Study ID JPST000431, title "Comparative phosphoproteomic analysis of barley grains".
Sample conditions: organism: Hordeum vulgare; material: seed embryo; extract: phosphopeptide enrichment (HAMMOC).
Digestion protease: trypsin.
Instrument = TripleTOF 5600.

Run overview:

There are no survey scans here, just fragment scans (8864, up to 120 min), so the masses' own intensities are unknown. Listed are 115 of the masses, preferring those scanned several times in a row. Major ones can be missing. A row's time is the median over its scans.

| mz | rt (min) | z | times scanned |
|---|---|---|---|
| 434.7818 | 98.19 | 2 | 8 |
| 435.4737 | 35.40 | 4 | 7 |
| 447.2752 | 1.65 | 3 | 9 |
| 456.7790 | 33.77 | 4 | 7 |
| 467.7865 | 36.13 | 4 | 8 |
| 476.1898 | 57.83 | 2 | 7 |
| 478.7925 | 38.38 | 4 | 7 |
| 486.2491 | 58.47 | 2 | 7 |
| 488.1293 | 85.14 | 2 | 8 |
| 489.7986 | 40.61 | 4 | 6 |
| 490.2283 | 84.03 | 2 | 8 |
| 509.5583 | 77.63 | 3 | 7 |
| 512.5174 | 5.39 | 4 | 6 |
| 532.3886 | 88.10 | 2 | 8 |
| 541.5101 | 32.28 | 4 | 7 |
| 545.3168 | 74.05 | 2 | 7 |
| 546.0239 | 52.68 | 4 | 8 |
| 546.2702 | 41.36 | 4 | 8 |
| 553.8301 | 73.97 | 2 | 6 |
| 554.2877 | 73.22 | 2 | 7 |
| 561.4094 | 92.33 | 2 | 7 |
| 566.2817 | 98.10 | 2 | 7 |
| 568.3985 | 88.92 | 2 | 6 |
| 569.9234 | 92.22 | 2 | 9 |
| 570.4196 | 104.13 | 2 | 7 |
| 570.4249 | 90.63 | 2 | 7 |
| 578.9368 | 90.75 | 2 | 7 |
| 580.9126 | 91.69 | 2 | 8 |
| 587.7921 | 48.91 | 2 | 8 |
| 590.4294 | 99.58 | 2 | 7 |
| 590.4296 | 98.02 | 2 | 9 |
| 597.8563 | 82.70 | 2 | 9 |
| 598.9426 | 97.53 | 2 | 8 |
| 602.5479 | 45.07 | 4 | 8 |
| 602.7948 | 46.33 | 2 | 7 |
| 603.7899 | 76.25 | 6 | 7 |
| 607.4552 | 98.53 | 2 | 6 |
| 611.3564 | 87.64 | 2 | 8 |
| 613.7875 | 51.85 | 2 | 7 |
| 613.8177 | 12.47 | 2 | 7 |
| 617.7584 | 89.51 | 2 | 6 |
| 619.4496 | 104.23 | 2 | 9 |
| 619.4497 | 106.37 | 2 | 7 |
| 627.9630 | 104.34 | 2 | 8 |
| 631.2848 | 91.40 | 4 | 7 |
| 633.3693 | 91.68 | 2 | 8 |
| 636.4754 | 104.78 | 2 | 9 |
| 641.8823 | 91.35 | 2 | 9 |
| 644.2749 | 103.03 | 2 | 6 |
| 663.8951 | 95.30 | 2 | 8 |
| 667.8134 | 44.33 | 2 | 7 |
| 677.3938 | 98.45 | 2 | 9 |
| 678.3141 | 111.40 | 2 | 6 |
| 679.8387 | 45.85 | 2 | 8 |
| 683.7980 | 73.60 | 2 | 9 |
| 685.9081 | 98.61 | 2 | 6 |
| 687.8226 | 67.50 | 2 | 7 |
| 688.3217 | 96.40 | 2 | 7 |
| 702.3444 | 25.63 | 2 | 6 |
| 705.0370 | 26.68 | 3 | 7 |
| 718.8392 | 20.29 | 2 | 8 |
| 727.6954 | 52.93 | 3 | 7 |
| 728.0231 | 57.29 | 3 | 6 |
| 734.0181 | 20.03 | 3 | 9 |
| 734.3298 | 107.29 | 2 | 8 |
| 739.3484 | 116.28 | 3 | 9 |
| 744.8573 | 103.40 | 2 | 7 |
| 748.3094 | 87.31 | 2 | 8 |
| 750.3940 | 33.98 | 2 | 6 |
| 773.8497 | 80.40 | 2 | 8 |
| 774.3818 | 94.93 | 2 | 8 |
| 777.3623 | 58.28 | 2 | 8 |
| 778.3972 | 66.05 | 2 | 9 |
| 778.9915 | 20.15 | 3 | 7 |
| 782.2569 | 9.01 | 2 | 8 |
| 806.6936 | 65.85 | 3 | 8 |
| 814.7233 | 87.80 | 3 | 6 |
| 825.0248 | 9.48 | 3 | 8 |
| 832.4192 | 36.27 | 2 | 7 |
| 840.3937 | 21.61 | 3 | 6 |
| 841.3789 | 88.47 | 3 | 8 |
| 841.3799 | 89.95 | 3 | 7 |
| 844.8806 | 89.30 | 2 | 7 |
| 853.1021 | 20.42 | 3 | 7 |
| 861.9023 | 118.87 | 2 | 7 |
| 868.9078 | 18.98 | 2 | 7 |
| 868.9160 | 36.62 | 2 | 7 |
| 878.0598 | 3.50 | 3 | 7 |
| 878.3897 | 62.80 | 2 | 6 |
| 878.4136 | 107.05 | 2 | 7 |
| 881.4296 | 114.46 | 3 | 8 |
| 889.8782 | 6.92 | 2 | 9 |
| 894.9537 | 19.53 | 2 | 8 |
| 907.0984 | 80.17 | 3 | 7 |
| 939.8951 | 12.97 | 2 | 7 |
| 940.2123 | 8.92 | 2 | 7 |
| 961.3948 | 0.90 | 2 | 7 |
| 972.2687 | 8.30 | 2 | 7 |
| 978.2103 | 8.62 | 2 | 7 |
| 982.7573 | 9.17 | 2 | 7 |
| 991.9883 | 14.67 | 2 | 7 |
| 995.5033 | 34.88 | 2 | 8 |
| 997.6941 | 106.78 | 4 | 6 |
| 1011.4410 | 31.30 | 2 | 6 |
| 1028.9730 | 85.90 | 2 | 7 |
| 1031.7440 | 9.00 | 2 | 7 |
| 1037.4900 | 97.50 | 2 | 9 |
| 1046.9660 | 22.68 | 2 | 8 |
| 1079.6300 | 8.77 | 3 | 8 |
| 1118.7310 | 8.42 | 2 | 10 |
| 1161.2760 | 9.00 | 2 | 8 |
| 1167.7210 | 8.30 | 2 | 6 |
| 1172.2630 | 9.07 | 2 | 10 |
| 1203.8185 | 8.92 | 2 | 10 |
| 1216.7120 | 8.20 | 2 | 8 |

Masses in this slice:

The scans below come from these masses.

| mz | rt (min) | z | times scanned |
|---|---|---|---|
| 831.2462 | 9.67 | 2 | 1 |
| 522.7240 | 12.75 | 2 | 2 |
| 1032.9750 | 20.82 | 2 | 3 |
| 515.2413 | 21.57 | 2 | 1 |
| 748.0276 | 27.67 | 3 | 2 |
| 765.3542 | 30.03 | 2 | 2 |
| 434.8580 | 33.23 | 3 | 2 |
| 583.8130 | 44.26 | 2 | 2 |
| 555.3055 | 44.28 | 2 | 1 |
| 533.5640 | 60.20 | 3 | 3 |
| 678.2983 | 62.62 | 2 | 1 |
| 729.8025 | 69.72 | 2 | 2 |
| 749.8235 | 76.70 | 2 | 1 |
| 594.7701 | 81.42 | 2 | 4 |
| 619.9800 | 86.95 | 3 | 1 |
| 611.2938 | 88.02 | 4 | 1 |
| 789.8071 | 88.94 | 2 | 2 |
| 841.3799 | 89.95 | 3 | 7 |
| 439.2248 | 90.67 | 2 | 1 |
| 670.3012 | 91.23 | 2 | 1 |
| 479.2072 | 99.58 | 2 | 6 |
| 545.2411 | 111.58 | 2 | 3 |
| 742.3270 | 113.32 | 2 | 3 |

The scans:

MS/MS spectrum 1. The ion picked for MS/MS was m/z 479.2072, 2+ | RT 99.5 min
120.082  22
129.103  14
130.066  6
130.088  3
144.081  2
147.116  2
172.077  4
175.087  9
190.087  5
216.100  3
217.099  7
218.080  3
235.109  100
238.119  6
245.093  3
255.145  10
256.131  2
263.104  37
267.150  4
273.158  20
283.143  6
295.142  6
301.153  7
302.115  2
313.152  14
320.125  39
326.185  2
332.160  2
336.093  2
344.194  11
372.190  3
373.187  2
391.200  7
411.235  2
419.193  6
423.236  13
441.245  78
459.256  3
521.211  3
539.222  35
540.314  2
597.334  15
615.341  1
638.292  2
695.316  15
Hits:
* DFGVPAS(+79.97)GK, 0.99
Matched peaks:
120.082  imm. F
129.103  y1-H2O
130.088  y1-NH3
147.116  y1
235.109  a2
245.093  b2-H2O
263.104  b2
273.158  y3-H3PO4
302.115  b3-H2O
320.125  b3
344.194  y4-H3PO4
391.200  a4
419.193  b4
441.245  y5-H3PO4
521.211  y5-H2O
539.222  y5
540.314  y6-H3PO4
597.334  y7-H3PO4
638.292  y6
695.316  y7

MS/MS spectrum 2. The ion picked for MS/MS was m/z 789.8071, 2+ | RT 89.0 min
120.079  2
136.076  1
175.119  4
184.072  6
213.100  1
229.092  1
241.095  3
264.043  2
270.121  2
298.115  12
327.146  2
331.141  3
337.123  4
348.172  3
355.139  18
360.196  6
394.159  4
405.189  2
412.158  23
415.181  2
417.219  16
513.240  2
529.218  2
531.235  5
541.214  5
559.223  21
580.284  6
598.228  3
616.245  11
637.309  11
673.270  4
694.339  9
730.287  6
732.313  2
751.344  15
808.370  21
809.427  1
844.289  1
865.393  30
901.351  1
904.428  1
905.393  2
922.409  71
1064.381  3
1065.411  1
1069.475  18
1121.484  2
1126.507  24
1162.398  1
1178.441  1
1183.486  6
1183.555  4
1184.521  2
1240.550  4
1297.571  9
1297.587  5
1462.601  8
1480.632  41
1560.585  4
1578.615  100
Hits:
* S(+79.97)GGGGGGFGGGGGGYGGQR, 0.99
Matched peaks:
120.079  imm. F
136.076  imm. Y
175.119  y1
184.072  b3-H3PO4
229.092  internal GGGG
241.095  b4-H3PO4
298.115  b5-H3PO4
355.139  b6-H3PO4
360.196  y3
412.158  b7-H3PO4
417.219  y4
559.223  b8-H3PO4
580.284  y5
616.245  b9-H3PO4
637.309  y6
673.270  b10-H3PO4
694.339  y7
730.287  b11-H3PO4
751.344  y8
808.370  y9
865.393  y10
901.351  b14-H3PO4
905.393  y11-NH3
922.409  y11
1069.475  y12
1126.507  y13
1162.398  b15
1240.550  y15
1297.571  y16
1578.615  p

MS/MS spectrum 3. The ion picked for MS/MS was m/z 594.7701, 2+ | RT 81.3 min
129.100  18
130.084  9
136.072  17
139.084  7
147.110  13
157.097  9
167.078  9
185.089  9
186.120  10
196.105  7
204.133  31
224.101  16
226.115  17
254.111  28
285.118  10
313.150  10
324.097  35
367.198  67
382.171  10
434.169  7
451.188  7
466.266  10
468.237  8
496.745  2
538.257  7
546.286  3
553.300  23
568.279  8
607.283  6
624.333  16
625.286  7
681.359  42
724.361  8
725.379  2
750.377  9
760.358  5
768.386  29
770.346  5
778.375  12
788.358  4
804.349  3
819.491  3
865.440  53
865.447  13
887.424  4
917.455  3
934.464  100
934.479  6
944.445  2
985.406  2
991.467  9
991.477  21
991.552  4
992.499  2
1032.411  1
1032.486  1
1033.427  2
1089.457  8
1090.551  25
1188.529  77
Hits:
* VGS(+79.97)PSGASVYGK, 0.99
Matched peaks:
129.100  a2
130.084  y1-NH3
157.097  b2
204.133  y2
226.115  b3-H3PO4
313.150  internal PSGA
324.097  b3
367.198  y3
466.266  y4
538.257  b7-H3PO4
553.300  y5
624.333  y6
625.286  b8-H3PO4
681.359  y7
724.361  b9-H3PO4
750.377  y8-H2O
768.386  y8
865.440  y9
887.424  b10-H3PO4
934.464  y10-H3PO4
944.445  b11-H3PO4
985.406  b10
991.477  y11-H3PO4
1089.457  y11
1188.529  p

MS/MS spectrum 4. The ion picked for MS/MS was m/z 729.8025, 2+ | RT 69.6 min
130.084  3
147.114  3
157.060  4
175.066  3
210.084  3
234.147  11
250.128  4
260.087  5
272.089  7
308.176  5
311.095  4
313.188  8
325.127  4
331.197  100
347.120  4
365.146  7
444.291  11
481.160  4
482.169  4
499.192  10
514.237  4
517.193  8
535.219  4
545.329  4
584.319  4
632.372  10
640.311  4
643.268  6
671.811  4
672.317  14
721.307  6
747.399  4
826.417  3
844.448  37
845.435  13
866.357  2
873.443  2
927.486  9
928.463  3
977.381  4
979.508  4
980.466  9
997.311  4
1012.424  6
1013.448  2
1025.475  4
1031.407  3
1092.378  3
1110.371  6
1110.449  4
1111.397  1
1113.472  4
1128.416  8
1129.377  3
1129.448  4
Hits:
* SSDGST(+79.97)PDSTLPSK, 0.85
* SSDGS(+79.97)TPDSTLPSK, 0.10
The peaks do not settle the modification site.
Matched peaks (best match):
130.084  y1-NH3
147.114  y1
157.060  b2-H2O
234.147  y2
272.089  b3-H2O
313.188  y3-H2O
331.197  y3
347.120  b4
444.291  y4
517.193  b6-H3PO4
545.329  y5
632.372  y6
721.307  p-NH3^2
747.399  y7
826.417  y8-H2O
844.448  y8
927.486  y9-H3PO4
997.311  b10-H2O
1025.475  y9
1128.416  b11

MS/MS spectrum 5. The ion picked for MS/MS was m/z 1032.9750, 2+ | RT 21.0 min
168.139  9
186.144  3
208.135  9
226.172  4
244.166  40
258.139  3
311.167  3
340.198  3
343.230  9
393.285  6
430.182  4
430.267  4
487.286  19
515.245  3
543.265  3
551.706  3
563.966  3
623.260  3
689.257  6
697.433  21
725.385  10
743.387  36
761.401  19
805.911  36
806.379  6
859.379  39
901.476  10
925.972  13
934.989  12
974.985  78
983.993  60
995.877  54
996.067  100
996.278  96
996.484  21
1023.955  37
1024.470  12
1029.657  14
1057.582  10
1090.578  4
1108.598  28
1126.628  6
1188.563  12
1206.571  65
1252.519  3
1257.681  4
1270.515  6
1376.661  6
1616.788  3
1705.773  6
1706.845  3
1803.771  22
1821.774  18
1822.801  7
Hits:
* LSSS(+79.97)PHGIPTGSS(+79.97)PIGSVPK, 0.30
* LS(+79.97)SSPHGIPTGSS(+79.97)PIGSVPK, 0.20
* LSSS(+79.97)PHGIPTGS(+79.97)SPIGSVPK, 0.15
* LS(+79.97)SSPHGIPTGS(+79.97)SPIGSVPK, 0.10
The peaks do not settle the modification site.
Matched peaks (best match):
244.166  y2
343.230  y3
430.267  y4
487.286  y5
689.257  b6
697.433  y7
761.401  b8-H3PO4
805.911  y16^2
859.379  b8
983.993  p-H3PO4^2
1023.955  p-H2O^2
1024.470  p-NH3^2
1108.598  y12-H3PO4
1188.563  y12-H2O
1206.571  y12
1376.661  y14
1803.771  b18-H2O
1821.774  b18

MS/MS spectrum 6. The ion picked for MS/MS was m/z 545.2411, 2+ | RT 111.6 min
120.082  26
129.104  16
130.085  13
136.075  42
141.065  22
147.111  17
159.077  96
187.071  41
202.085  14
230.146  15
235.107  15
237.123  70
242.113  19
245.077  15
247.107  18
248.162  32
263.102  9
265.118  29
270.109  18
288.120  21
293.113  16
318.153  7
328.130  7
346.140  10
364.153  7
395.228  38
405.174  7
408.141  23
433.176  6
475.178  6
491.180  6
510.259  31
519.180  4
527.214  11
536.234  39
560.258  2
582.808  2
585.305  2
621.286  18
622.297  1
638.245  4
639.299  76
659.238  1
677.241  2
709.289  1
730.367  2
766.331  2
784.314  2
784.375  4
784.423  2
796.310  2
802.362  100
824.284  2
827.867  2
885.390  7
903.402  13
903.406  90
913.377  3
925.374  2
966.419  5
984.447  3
Hits:
* DATYEDFTK, 0.99
Matched peaks:
120.082  imm. F
129.104  y1-H2O
130.085  y1-NH3
136.075  imm. Y
147.111  y1
159.077  a2
187.071  b2
230.146  y2-H2O
235.107  internal DF-CO
237.123  internal TY-CO
245.077  internal ED
247.107  internal TY-H2O
248.162  y2
263.102  internal DF
265.118  internal TY
270.109  b3-H2O
288.120  b3
293.113  internal YE
346.140  internal DFT-H2O
364.153  internal DFT
395.228  y3
408.141  internal YED
433.176  b4-H2O
510.259  y4
536.234  p-H2O^2
621.286  y5-H2O
639.299  y5
677.241  b6-H2O
802.362  y6
885.390  y7-H2O
903.406  y7
925.374  b8-H2O

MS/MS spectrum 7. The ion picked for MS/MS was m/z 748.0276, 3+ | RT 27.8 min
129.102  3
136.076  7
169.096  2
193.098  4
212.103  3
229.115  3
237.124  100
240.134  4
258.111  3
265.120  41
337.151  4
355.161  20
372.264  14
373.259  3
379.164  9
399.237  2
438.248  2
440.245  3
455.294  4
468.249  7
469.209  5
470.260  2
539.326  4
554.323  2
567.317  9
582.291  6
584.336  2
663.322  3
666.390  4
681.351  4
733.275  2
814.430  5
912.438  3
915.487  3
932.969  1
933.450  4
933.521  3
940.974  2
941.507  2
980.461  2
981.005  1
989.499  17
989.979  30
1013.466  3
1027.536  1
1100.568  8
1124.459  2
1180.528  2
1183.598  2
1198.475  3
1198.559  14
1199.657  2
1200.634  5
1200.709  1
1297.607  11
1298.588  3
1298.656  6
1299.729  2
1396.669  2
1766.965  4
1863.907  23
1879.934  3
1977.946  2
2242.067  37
Hits:
* TYNPAADLVVGQTTEET(+79.97)PKK, 0.95
Matched peaks:
129.102  y1-H2O
136.076  imm. Y
169.096  internal PA
212.103  internal NP
237.124  a2
240.134  internal PAA
258.111  internal AAD
265.120  b2
355.161  internal PAAD
372.264  y3
379.164  b3
455.294  y4-H3PO4
468.249  internal PAADL
567.317  internal PAADLV
584.336  y5-H3PO4
814.430  y7-H3PO4
915.487  y8-H3PO4
980.461  y18-H2O^2
989.499  y18^2
1013.466  y8
1100.568  y10-H3PO4
1180.528  y10-H2O
1198.559  y10
1199.657  y11-H3PO4
1297.607  y11
1396.669  y12
1863.907  y17
1977.946  y18
2242.067  p

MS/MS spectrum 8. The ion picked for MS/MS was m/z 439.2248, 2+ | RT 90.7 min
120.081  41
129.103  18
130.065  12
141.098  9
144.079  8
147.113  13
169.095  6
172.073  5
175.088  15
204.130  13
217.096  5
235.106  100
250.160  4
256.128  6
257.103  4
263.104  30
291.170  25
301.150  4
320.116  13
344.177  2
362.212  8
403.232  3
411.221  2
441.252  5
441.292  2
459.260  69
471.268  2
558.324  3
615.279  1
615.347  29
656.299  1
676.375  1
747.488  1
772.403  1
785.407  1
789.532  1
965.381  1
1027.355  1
Relative to scan 1, this peptide measures about 79.96 Da lighter. Recurring here: scan 1's b2 and y1. Moved by the same mass: scan 1's y5 to 459.260, y6 to 558.324, y7 to 615.347.
Hits:
* DFGVPASGK, 0.99
Matched peaks:
120.081  imm. F
129.103  y1-H2O
147.113  y1
235.106  a2
256.128  internal PAS
263.104  b2
291.170  y3
441.252  y5-H2O
459.260  y5
558.324  y6
615.347  y7
656.299  b7-H2O

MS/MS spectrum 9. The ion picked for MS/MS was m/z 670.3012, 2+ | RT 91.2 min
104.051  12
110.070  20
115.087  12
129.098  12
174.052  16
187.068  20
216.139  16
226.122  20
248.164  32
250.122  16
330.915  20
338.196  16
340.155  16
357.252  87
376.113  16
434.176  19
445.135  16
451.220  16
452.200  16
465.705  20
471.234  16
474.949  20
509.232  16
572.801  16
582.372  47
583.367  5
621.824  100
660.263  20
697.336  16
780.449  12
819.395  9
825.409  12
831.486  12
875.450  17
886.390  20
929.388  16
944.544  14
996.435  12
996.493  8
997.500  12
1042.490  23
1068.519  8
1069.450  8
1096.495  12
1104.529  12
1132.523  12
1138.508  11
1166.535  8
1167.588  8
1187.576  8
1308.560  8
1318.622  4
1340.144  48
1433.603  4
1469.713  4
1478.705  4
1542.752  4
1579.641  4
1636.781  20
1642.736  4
Hits:
* (+42.01)-MDSSKS(+79.97)PQPLK, 0.45
* (+42.01)-MDSS(+79.97)KSPQPLK, 0.40
The peaks do not settle the modification site.
Matched peaks (best match):
104.051  imm. M
357.252  y3
376.113  b3
445.135  b4-H2O
582.372  y5
660.263  b6-H3PO4
1166.535  y10

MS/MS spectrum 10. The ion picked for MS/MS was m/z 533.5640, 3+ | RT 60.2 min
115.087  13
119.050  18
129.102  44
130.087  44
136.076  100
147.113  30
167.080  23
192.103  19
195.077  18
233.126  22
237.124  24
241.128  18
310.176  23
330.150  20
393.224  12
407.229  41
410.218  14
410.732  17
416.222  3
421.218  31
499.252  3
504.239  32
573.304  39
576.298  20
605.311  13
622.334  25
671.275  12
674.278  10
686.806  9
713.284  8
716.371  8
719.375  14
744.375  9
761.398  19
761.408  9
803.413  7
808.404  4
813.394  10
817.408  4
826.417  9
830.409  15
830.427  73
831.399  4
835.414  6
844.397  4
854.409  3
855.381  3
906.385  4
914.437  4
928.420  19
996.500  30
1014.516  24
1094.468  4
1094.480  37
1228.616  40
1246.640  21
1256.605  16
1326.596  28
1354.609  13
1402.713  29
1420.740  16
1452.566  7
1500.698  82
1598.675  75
Hits:
* YTRPSRS(+79.97)PS(+79.97)PYK, 0.99
Matched peaks:
129.102  y1-H2O
130.087  y1-NH3
136.076  imm. Y
147.113  y1
237.124  a2
310.176  y2
393.224  a3
407.229  y3
421.218  b3
573.304  y5-H3PO4
605.311  b5
671.275  y5
744.375  b6-NH3
761.408  b6
830.427  b7-H3PO4
928.420  b7
1094.480  b9-H3PO4
1354.609  b11-H3PO4
1452.566  b11
1598.675  p

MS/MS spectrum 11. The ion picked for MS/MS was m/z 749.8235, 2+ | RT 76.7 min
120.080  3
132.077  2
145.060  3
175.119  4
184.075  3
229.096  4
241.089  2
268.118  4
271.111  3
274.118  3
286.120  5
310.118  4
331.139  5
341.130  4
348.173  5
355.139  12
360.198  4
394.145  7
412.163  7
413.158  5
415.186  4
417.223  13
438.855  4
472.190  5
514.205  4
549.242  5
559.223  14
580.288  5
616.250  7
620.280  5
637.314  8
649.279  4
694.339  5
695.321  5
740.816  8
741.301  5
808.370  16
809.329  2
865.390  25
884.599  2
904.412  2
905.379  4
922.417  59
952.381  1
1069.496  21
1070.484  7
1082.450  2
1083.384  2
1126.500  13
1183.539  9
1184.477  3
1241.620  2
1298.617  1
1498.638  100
Compared with scan 2, this peptide measures about 79.97 Da lighter. The peaks in common include that scan's y5, y6, y7, y9, y10, y11, y12 and y13. Shifted by that mass: scan 2's b15 to 1082.450.
Hits:
* SGGGGGGFGGGGGGYGGQR, 0.99
Matched peaks:
120.080  imm. F
145.060  b2
175.119  y1
184.075  b3-H2O
229.096  internal GGGG
241.089  b4-H2O
355.139  b6-H2O
360.198  y3
412.163  b7-H2O
417.223  y4
559.223  b8-H2O
580.288  y5
616.250  b9-H2O
620.280  y6-NH3
637.314  y6
649.279  y16^2
694.339  y7
740.816  p-H2O^2
741.301  p-NH3^2
808.370  y9
865.390  y10
905.379  y11-NH3
922.417  y11
1069.496  y12
1082.450  b15
1126.500  y13
1183.539  y14

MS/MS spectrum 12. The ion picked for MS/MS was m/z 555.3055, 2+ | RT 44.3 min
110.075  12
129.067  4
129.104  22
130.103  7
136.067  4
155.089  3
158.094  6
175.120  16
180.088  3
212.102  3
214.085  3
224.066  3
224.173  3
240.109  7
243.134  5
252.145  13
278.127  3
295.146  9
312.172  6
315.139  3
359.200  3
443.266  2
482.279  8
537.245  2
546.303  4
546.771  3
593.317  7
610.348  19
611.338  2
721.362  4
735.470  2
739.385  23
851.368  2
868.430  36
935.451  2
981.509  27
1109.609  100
Hits:
* KLEEQGLHR, 0.99
Matched peaks:
158.094  y1-NH3
175.120  y1
224.173  b2-H2O
243.134  internal LE
295.146  y2-NH3
482.279  y4
546.303  p-H2O^2
593.317  y5-NH3
610.348  y5
721.362  y6-H2O
739.385  y6
868.430  y7
981.509  y8
1109.609  p

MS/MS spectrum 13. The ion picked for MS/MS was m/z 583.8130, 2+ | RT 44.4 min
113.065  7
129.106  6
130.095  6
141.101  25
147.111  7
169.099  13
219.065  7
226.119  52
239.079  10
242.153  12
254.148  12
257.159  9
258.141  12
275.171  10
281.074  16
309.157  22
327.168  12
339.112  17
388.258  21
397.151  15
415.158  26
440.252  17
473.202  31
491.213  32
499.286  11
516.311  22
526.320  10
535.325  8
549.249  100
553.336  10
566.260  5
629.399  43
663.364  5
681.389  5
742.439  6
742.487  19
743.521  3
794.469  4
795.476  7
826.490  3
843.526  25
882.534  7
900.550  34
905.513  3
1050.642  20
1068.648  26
Hits:
* S(+79.97)VGTLIQLQK, 0.99
Matched peaks:
147.111  y1
169.099  b2-H3PO4
226.119  b3-H3PO4
239.079  a2
257.159  y2-H2O
258.141  y2-NH3
275.171  y2
327.168  b4-H3PO4
388.258  y3
440.252  b5-H3PO4
499.286  y4-NH3
516.311  y4
553.336  b6-H3PO4
629.399  y5
681.389  b7-H3PO4
742.487  y6
794.469  b8-H3PO4
826.490  y7-NH3
843.526  y7
882.534  y8-H2O
900.550  y8

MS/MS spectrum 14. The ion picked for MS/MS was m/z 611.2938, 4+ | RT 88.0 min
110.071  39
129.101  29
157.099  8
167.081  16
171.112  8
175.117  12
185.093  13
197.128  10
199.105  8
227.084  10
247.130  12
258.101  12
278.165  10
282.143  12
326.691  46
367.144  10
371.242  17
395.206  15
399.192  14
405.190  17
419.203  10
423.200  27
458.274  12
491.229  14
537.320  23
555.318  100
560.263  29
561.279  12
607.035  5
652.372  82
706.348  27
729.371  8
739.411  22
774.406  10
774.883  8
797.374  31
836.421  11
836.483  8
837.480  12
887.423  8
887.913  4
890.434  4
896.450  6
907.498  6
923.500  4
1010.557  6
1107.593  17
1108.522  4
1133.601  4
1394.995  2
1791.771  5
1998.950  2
Hits:
* (+42.01)-AATHHPAS(+79.97)PTGGKPSSPSPPSPVR, 0.98
Matched peaks:
110.071  imm. H
157.099  a2
167.081  b2-H2O
175.117  y1
185.093  b2
197.128  internal PV
278.165  y5^2
282.143  internal PSP
326.691  y6^2
371.242  y3
395.206  a4
399.192  b8-H3PO4^2
405.190  b4-H2O
423.200  b4
458.274  y4
537.320  y5-H2O
555.318  y5
560.263  b5
607.035  p-NH3^4
652.372  y6
739.411  y7
774.406  y16^2
797.374  b8-H3PO4
923.500  y9
1107.593  y11

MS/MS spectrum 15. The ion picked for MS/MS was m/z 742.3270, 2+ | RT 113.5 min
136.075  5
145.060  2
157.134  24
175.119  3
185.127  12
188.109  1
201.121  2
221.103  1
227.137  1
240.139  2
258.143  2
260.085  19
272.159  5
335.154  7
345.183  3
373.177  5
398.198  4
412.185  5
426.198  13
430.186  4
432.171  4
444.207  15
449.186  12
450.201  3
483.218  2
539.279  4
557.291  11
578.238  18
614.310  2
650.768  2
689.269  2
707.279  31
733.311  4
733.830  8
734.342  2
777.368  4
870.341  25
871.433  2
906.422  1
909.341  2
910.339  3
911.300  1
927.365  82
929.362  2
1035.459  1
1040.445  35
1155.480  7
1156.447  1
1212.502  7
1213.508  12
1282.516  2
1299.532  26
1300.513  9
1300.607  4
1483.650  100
Hits:
* ALSGDLGYEENC(+57.02)R, 0.99
Matched peaks:
136.075  imm. Y
145.060  internal SG
157.134  a2
175.119  y1
185.127  b2
201.121  internal LS
258.143  internal LSG
260.085  internal SGD
272.159  b3
335.154  y2
426.198  b5-H2O
432.171  y3-NH3
444.207  b5
449.186  y3
539.279  b6-H2O
557.291  b6
578.238  y4
614.310  b7
689.269  y5-H2O
707.279  y5
733.311  p-H2O^2
777.368  b8
870.341  y6
906.422  b9
909.341  y7-H2O
910.339  y7-NH3
927.365  y7
1035.459  b10
1040.445  y8
1155.480  y9
1212.502  y10
1282.516  y11-NH3
1299.532  y11
1483.650  p

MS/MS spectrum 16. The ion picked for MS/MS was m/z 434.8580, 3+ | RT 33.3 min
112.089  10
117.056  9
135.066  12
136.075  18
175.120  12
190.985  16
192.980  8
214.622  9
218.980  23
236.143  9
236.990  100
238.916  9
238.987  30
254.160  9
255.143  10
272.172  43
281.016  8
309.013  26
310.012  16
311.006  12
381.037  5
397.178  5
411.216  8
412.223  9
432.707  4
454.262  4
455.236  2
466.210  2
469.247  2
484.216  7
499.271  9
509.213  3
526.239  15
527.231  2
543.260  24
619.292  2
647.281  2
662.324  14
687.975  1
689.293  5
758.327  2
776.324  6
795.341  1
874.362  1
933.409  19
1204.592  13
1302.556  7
Hits:
* RRDDYSAS(+79.97)PR, 0.99
Matched peaks:
136.075  imm. Y
175.120  y1
214.622  b3^2
254.160  y2-H2O
255.143  y2-NH3
272.172  y2
397.178  b6^2
411.216  b3-NH3
412.223  y4-H3PO4
432.707  b7^2
499.271  y5-H3PO4
526.239  b4-NH3
543.260  b4
662.324  y6-H3PO4
689.293  b5-NH3
776.324  b6-NH3
933.409  b8-H3PO4
1302.556  p

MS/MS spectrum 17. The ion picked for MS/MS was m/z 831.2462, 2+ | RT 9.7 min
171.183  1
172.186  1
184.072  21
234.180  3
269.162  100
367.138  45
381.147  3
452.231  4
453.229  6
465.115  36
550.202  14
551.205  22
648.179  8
Hits:
* GC(+57.02)S(+79.97)M(+15.99)VDDDSES(+79.97)QR, 0.30
* GC(+57.02)S(+79.97)M(+15.99)VDDDS(+79.97)ESQR, 0.20
* GC(+57.02)SM(+15.99)VDDDS(+79.97)ES(+79.97)QR, 0.05
The peaks do not settle the modification site.
Matched peaks (best match): nothing assigned

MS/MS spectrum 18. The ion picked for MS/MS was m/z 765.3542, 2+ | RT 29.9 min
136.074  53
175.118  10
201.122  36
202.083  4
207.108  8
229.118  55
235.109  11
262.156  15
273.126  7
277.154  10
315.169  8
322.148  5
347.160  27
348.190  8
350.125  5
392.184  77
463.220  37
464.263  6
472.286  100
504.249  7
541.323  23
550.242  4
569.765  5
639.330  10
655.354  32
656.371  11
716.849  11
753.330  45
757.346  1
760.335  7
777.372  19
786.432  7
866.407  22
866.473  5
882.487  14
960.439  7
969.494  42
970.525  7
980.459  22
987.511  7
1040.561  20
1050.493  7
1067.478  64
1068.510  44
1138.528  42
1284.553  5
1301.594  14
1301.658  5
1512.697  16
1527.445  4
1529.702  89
Hits:
* DLYASNLNS(+79.97)PLSR, 0.99
Matched peaks:
136.074  imm. Y
175.118  y1
201.122  a2
202.083  internal SN
229.118  b2
235.109  internal YA
277.154  internal LY
315.169  internal SNL
348.190  internal LYA
392.184  b3
463.220  b4
472.286  y4
550.242  b5
569.765  y10^2
655.354  y6-H3PO4
753.330  y6
777.372  b7
866.407  y7
882.487  y8-H3PO4
960.439  b9-H3PO4
969.494  y9-H3PO4
980.459  y8
1040.561  y10-H3PO4
1067.478  y9
1138.528  y10
1284.553  y11-NH3
1301.594  y11
1529.702  p

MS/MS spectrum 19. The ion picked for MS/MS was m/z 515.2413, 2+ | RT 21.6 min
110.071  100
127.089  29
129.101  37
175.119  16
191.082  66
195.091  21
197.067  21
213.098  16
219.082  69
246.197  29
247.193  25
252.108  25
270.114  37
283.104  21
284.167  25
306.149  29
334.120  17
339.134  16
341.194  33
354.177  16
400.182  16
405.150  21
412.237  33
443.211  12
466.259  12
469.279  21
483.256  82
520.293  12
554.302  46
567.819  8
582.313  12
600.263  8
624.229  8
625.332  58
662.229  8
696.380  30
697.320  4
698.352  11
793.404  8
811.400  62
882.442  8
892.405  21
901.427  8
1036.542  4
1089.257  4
Hits:
* M(+15.99)ADAAAAAGHK, 0.99
Matched peaks:
110.071  imm. H
129.101  y1-H2O
191.082  a2
219.082  b2
284.167  y2
341.194  y3
405.150  b4
412.237  y4
554.302  y6
625.332  y7
696.380  y8
793.404  y9-H2O
811.400  y9
882.442  y10

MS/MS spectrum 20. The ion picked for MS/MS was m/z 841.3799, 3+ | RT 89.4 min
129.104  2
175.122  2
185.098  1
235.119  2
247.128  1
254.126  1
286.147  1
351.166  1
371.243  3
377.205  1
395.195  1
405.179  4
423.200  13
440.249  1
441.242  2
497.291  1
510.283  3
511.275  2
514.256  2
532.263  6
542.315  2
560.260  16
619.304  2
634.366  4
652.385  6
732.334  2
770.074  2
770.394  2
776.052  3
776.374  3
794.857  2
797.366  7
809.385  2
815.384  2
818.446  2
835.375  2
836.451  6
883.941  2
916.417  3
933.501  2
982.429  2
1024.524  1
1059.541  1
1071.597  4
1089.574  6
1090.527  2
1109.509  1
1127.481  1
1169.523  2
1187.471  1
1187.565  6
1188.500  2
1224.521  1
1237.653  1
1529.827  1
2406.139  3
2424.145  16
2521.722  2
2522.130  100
Hits:
* (+42.01)-AATHHPAS(+79.97)PTGGKPSS(+79.97)PSPPSPVR, 0.30
* (+42.01)-AATHHPAS(+79.97)PTGGKPSSPS(+79.97)PPSPVR, 0.25
* (+42.01)-AATHHPASPT(+79.97)GGKPSS(+79.97)PSPPSPVR, 0.15
* (+42.01)-AATHHPASPT(+79.97)GGKPSSPS(+79.97)PPSPVR, 0.10
The peaks do not settle the modification site.
Matched peaks (best match):
175.122  y1
286.147  b3
371.243  y3
423.200  b4
441.242  y4-NH3
532.263  a5
560.260  b5
619.304  b13-H3PO4^2
634.366  y6-H2O
652.385  y6
794.857  b16-H3PO4^2
797.366  b8-H3PO4
818.446  y8-H2O
835.375  p-H2O^3
836.451  y8
1089.574  y11-H3PO4
1109.509  b12-H3PO4
1169.523  y22^2
1187.565  y11
1529.827  y16-H3PO4
2522.130  p

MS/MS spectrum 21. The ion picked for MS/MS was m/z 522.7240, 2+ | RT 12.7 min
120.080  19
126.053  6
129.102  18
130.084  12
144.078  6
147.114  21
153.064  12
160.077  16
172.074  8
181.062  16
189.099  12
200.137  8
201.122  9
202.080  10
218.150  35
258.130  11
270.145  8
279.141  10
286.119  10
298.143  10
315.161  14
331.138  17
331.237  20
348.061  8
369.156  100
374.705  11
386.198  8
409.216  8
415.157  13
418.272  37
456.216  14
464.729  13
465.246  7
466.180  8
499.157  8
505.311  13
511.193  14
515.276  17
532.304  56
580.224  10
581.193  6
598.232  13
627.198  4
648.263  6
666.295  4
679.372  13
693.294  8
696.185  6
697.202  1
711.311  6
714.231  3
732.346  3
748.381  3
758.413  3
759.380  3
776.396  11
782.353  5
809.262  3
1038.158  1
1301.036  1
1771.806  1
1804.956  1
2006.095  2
Hits:
* (-17.03)-QS(+79.97)SFNSLAK, 0.55
* (-17.03)-QSS(+79.97)FNSLAK, 0.45
The peaks do not settle the modification site.
Matched peaks (best match):
120.080  imm. F
129.102  y1-H2O
130.084  y1-NH3
147.114  y1
181.062  b2-H3PO4
201.122  y2-NH3
218.150  y2
331.237  y3
348.061  b3-H2O
374.705  y7-H2O^2
415.157  b4-H3PO4
418.272  y4
515.276  y5-NH3
532.304  y5
679.372  y6

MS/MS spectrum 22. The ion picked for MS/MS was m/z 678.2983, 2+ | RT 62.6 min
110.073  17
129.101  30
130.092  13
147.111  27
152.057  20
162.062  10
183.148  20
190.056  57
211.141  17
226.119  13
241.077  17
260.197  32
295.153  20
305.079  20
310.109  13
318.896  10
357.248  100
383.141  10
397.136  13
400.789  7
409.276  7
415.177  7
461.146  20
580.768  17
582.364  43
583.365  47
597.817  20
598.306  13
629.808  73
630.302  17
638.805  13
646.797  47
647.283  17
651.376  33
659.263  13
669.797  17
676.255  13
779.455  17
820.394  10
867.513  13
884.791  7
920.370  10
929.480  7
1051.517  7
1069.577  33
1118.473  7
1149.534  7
Hits:
* (+42.01)-M(+15.99)DSSKS(+79.97)PQPLK, 0.95
Matched peaks:
129.101  y1-H2O
147.111  y1
190.056  b1
260.197  y2
305.079  b2
357.248  y3
582.364  y5
651.376  y6-H3PO4
669.797  p-NH3^2
676.255  b6-H3PO4
1051.517  y9
1149.534  y10-NH3

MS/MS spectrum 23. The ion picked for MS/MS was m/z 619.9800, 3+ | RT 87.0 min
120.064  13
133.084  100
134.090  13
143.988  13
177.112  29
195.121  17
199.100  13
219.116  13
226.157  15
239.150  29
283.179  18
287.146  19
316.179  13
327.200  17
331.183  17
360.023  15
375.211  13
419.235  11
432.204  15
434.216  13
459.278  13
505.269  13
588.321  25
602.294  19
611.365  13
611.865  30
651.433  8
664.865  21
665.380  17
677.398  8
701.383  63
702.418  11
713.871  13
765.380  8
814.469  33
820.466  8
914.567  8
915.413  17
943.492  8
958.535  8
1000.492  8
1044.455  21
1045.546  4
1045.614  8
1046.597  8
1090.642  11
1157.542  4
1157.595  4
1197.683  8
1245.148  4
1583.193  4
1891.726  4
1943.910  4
Hits:
* NS(+79.97)LHVNLGEILRPGGTT, 0.90
Matched peaks:
120.064  y1
432.204  y5
434.216  b4-H3PO4
588.321  y6
664.865  b12-H3PO4^2
701.383  y7
713.871  b12^2
814.469  y8
915.413  b8
1044.455  b9
1157.542  b10

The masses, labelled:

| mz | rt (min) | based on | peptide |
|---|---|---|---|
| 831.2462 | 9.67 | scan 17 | GC(+57.02)S(+79.97)M(+15.99)VDDDSES(+79.97)QR (only a guess) |
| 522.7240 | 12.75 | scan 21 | (-17.03)-QS(+79.97)SFNSLAK (site uncertain) |
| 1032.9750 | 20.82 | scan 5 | LSSS(+79.97)PHGIPTGSS(+79.97)PIGSVPK (only a guess) |
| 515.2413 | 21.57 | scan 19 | M(+15.99)ADAAAAAGHK |
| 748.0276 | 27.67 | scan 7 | TYNPAADLVVGQTTEET(+79.97)PKK |
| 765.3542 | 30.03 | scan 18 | DLYASNLNS(+79.97)PLSR |
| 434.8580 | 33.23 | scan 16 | RRDDYSAS(+79.97)PR |
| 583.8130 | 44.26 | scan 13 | S(+79.97)VGTLIQLQK |
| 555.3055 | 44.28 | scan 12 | KLEEQGLHR |
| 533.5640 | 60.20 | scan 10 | YTRPSRS(+79.97)PS(+79.97)PYK |
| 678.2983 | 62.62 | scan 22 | (+42.01)-M(+15.99)DSSKS(+79.97)PQPLK |
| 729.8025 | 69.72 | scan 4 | SSDGST(+79.97)PDSTLPSK (site uncertain) |
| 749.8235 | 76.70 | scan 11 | SGGGGGGFGGGGGGYGGQR |
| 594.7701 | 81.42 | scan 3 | VGS(+79.97)PSGASVYGK |
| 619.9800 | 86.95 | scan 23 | NS(+79.97)LHVNLGEILRPGGTT |
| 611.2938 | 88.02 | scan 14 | (+42.01)-AATHHPAS(+79.97)PTGGKPSSPSPPSPVR |
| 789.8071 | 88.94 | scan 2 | S(+79.97)GGGGGGFGGGGGGYGGQR |
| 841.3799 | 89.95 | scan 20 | (+42.01)-AATHHPAS(+79.97)PTGGKPSS(+79.97)PSPPSPVR (only a guess) |
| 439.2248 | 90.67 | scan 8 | DFGVPASGK |
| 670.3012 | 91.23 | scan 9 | (+42.01)-MDSSKS(+79.97)PQPLK (site uncertain) |
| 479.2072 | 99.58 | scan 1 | DFGVPAS(+79.97)GK |
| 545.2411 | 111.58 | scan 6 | DATYEDFTK |
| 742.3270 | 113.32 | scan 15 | ALSGDLGYEENC(+57.02)R |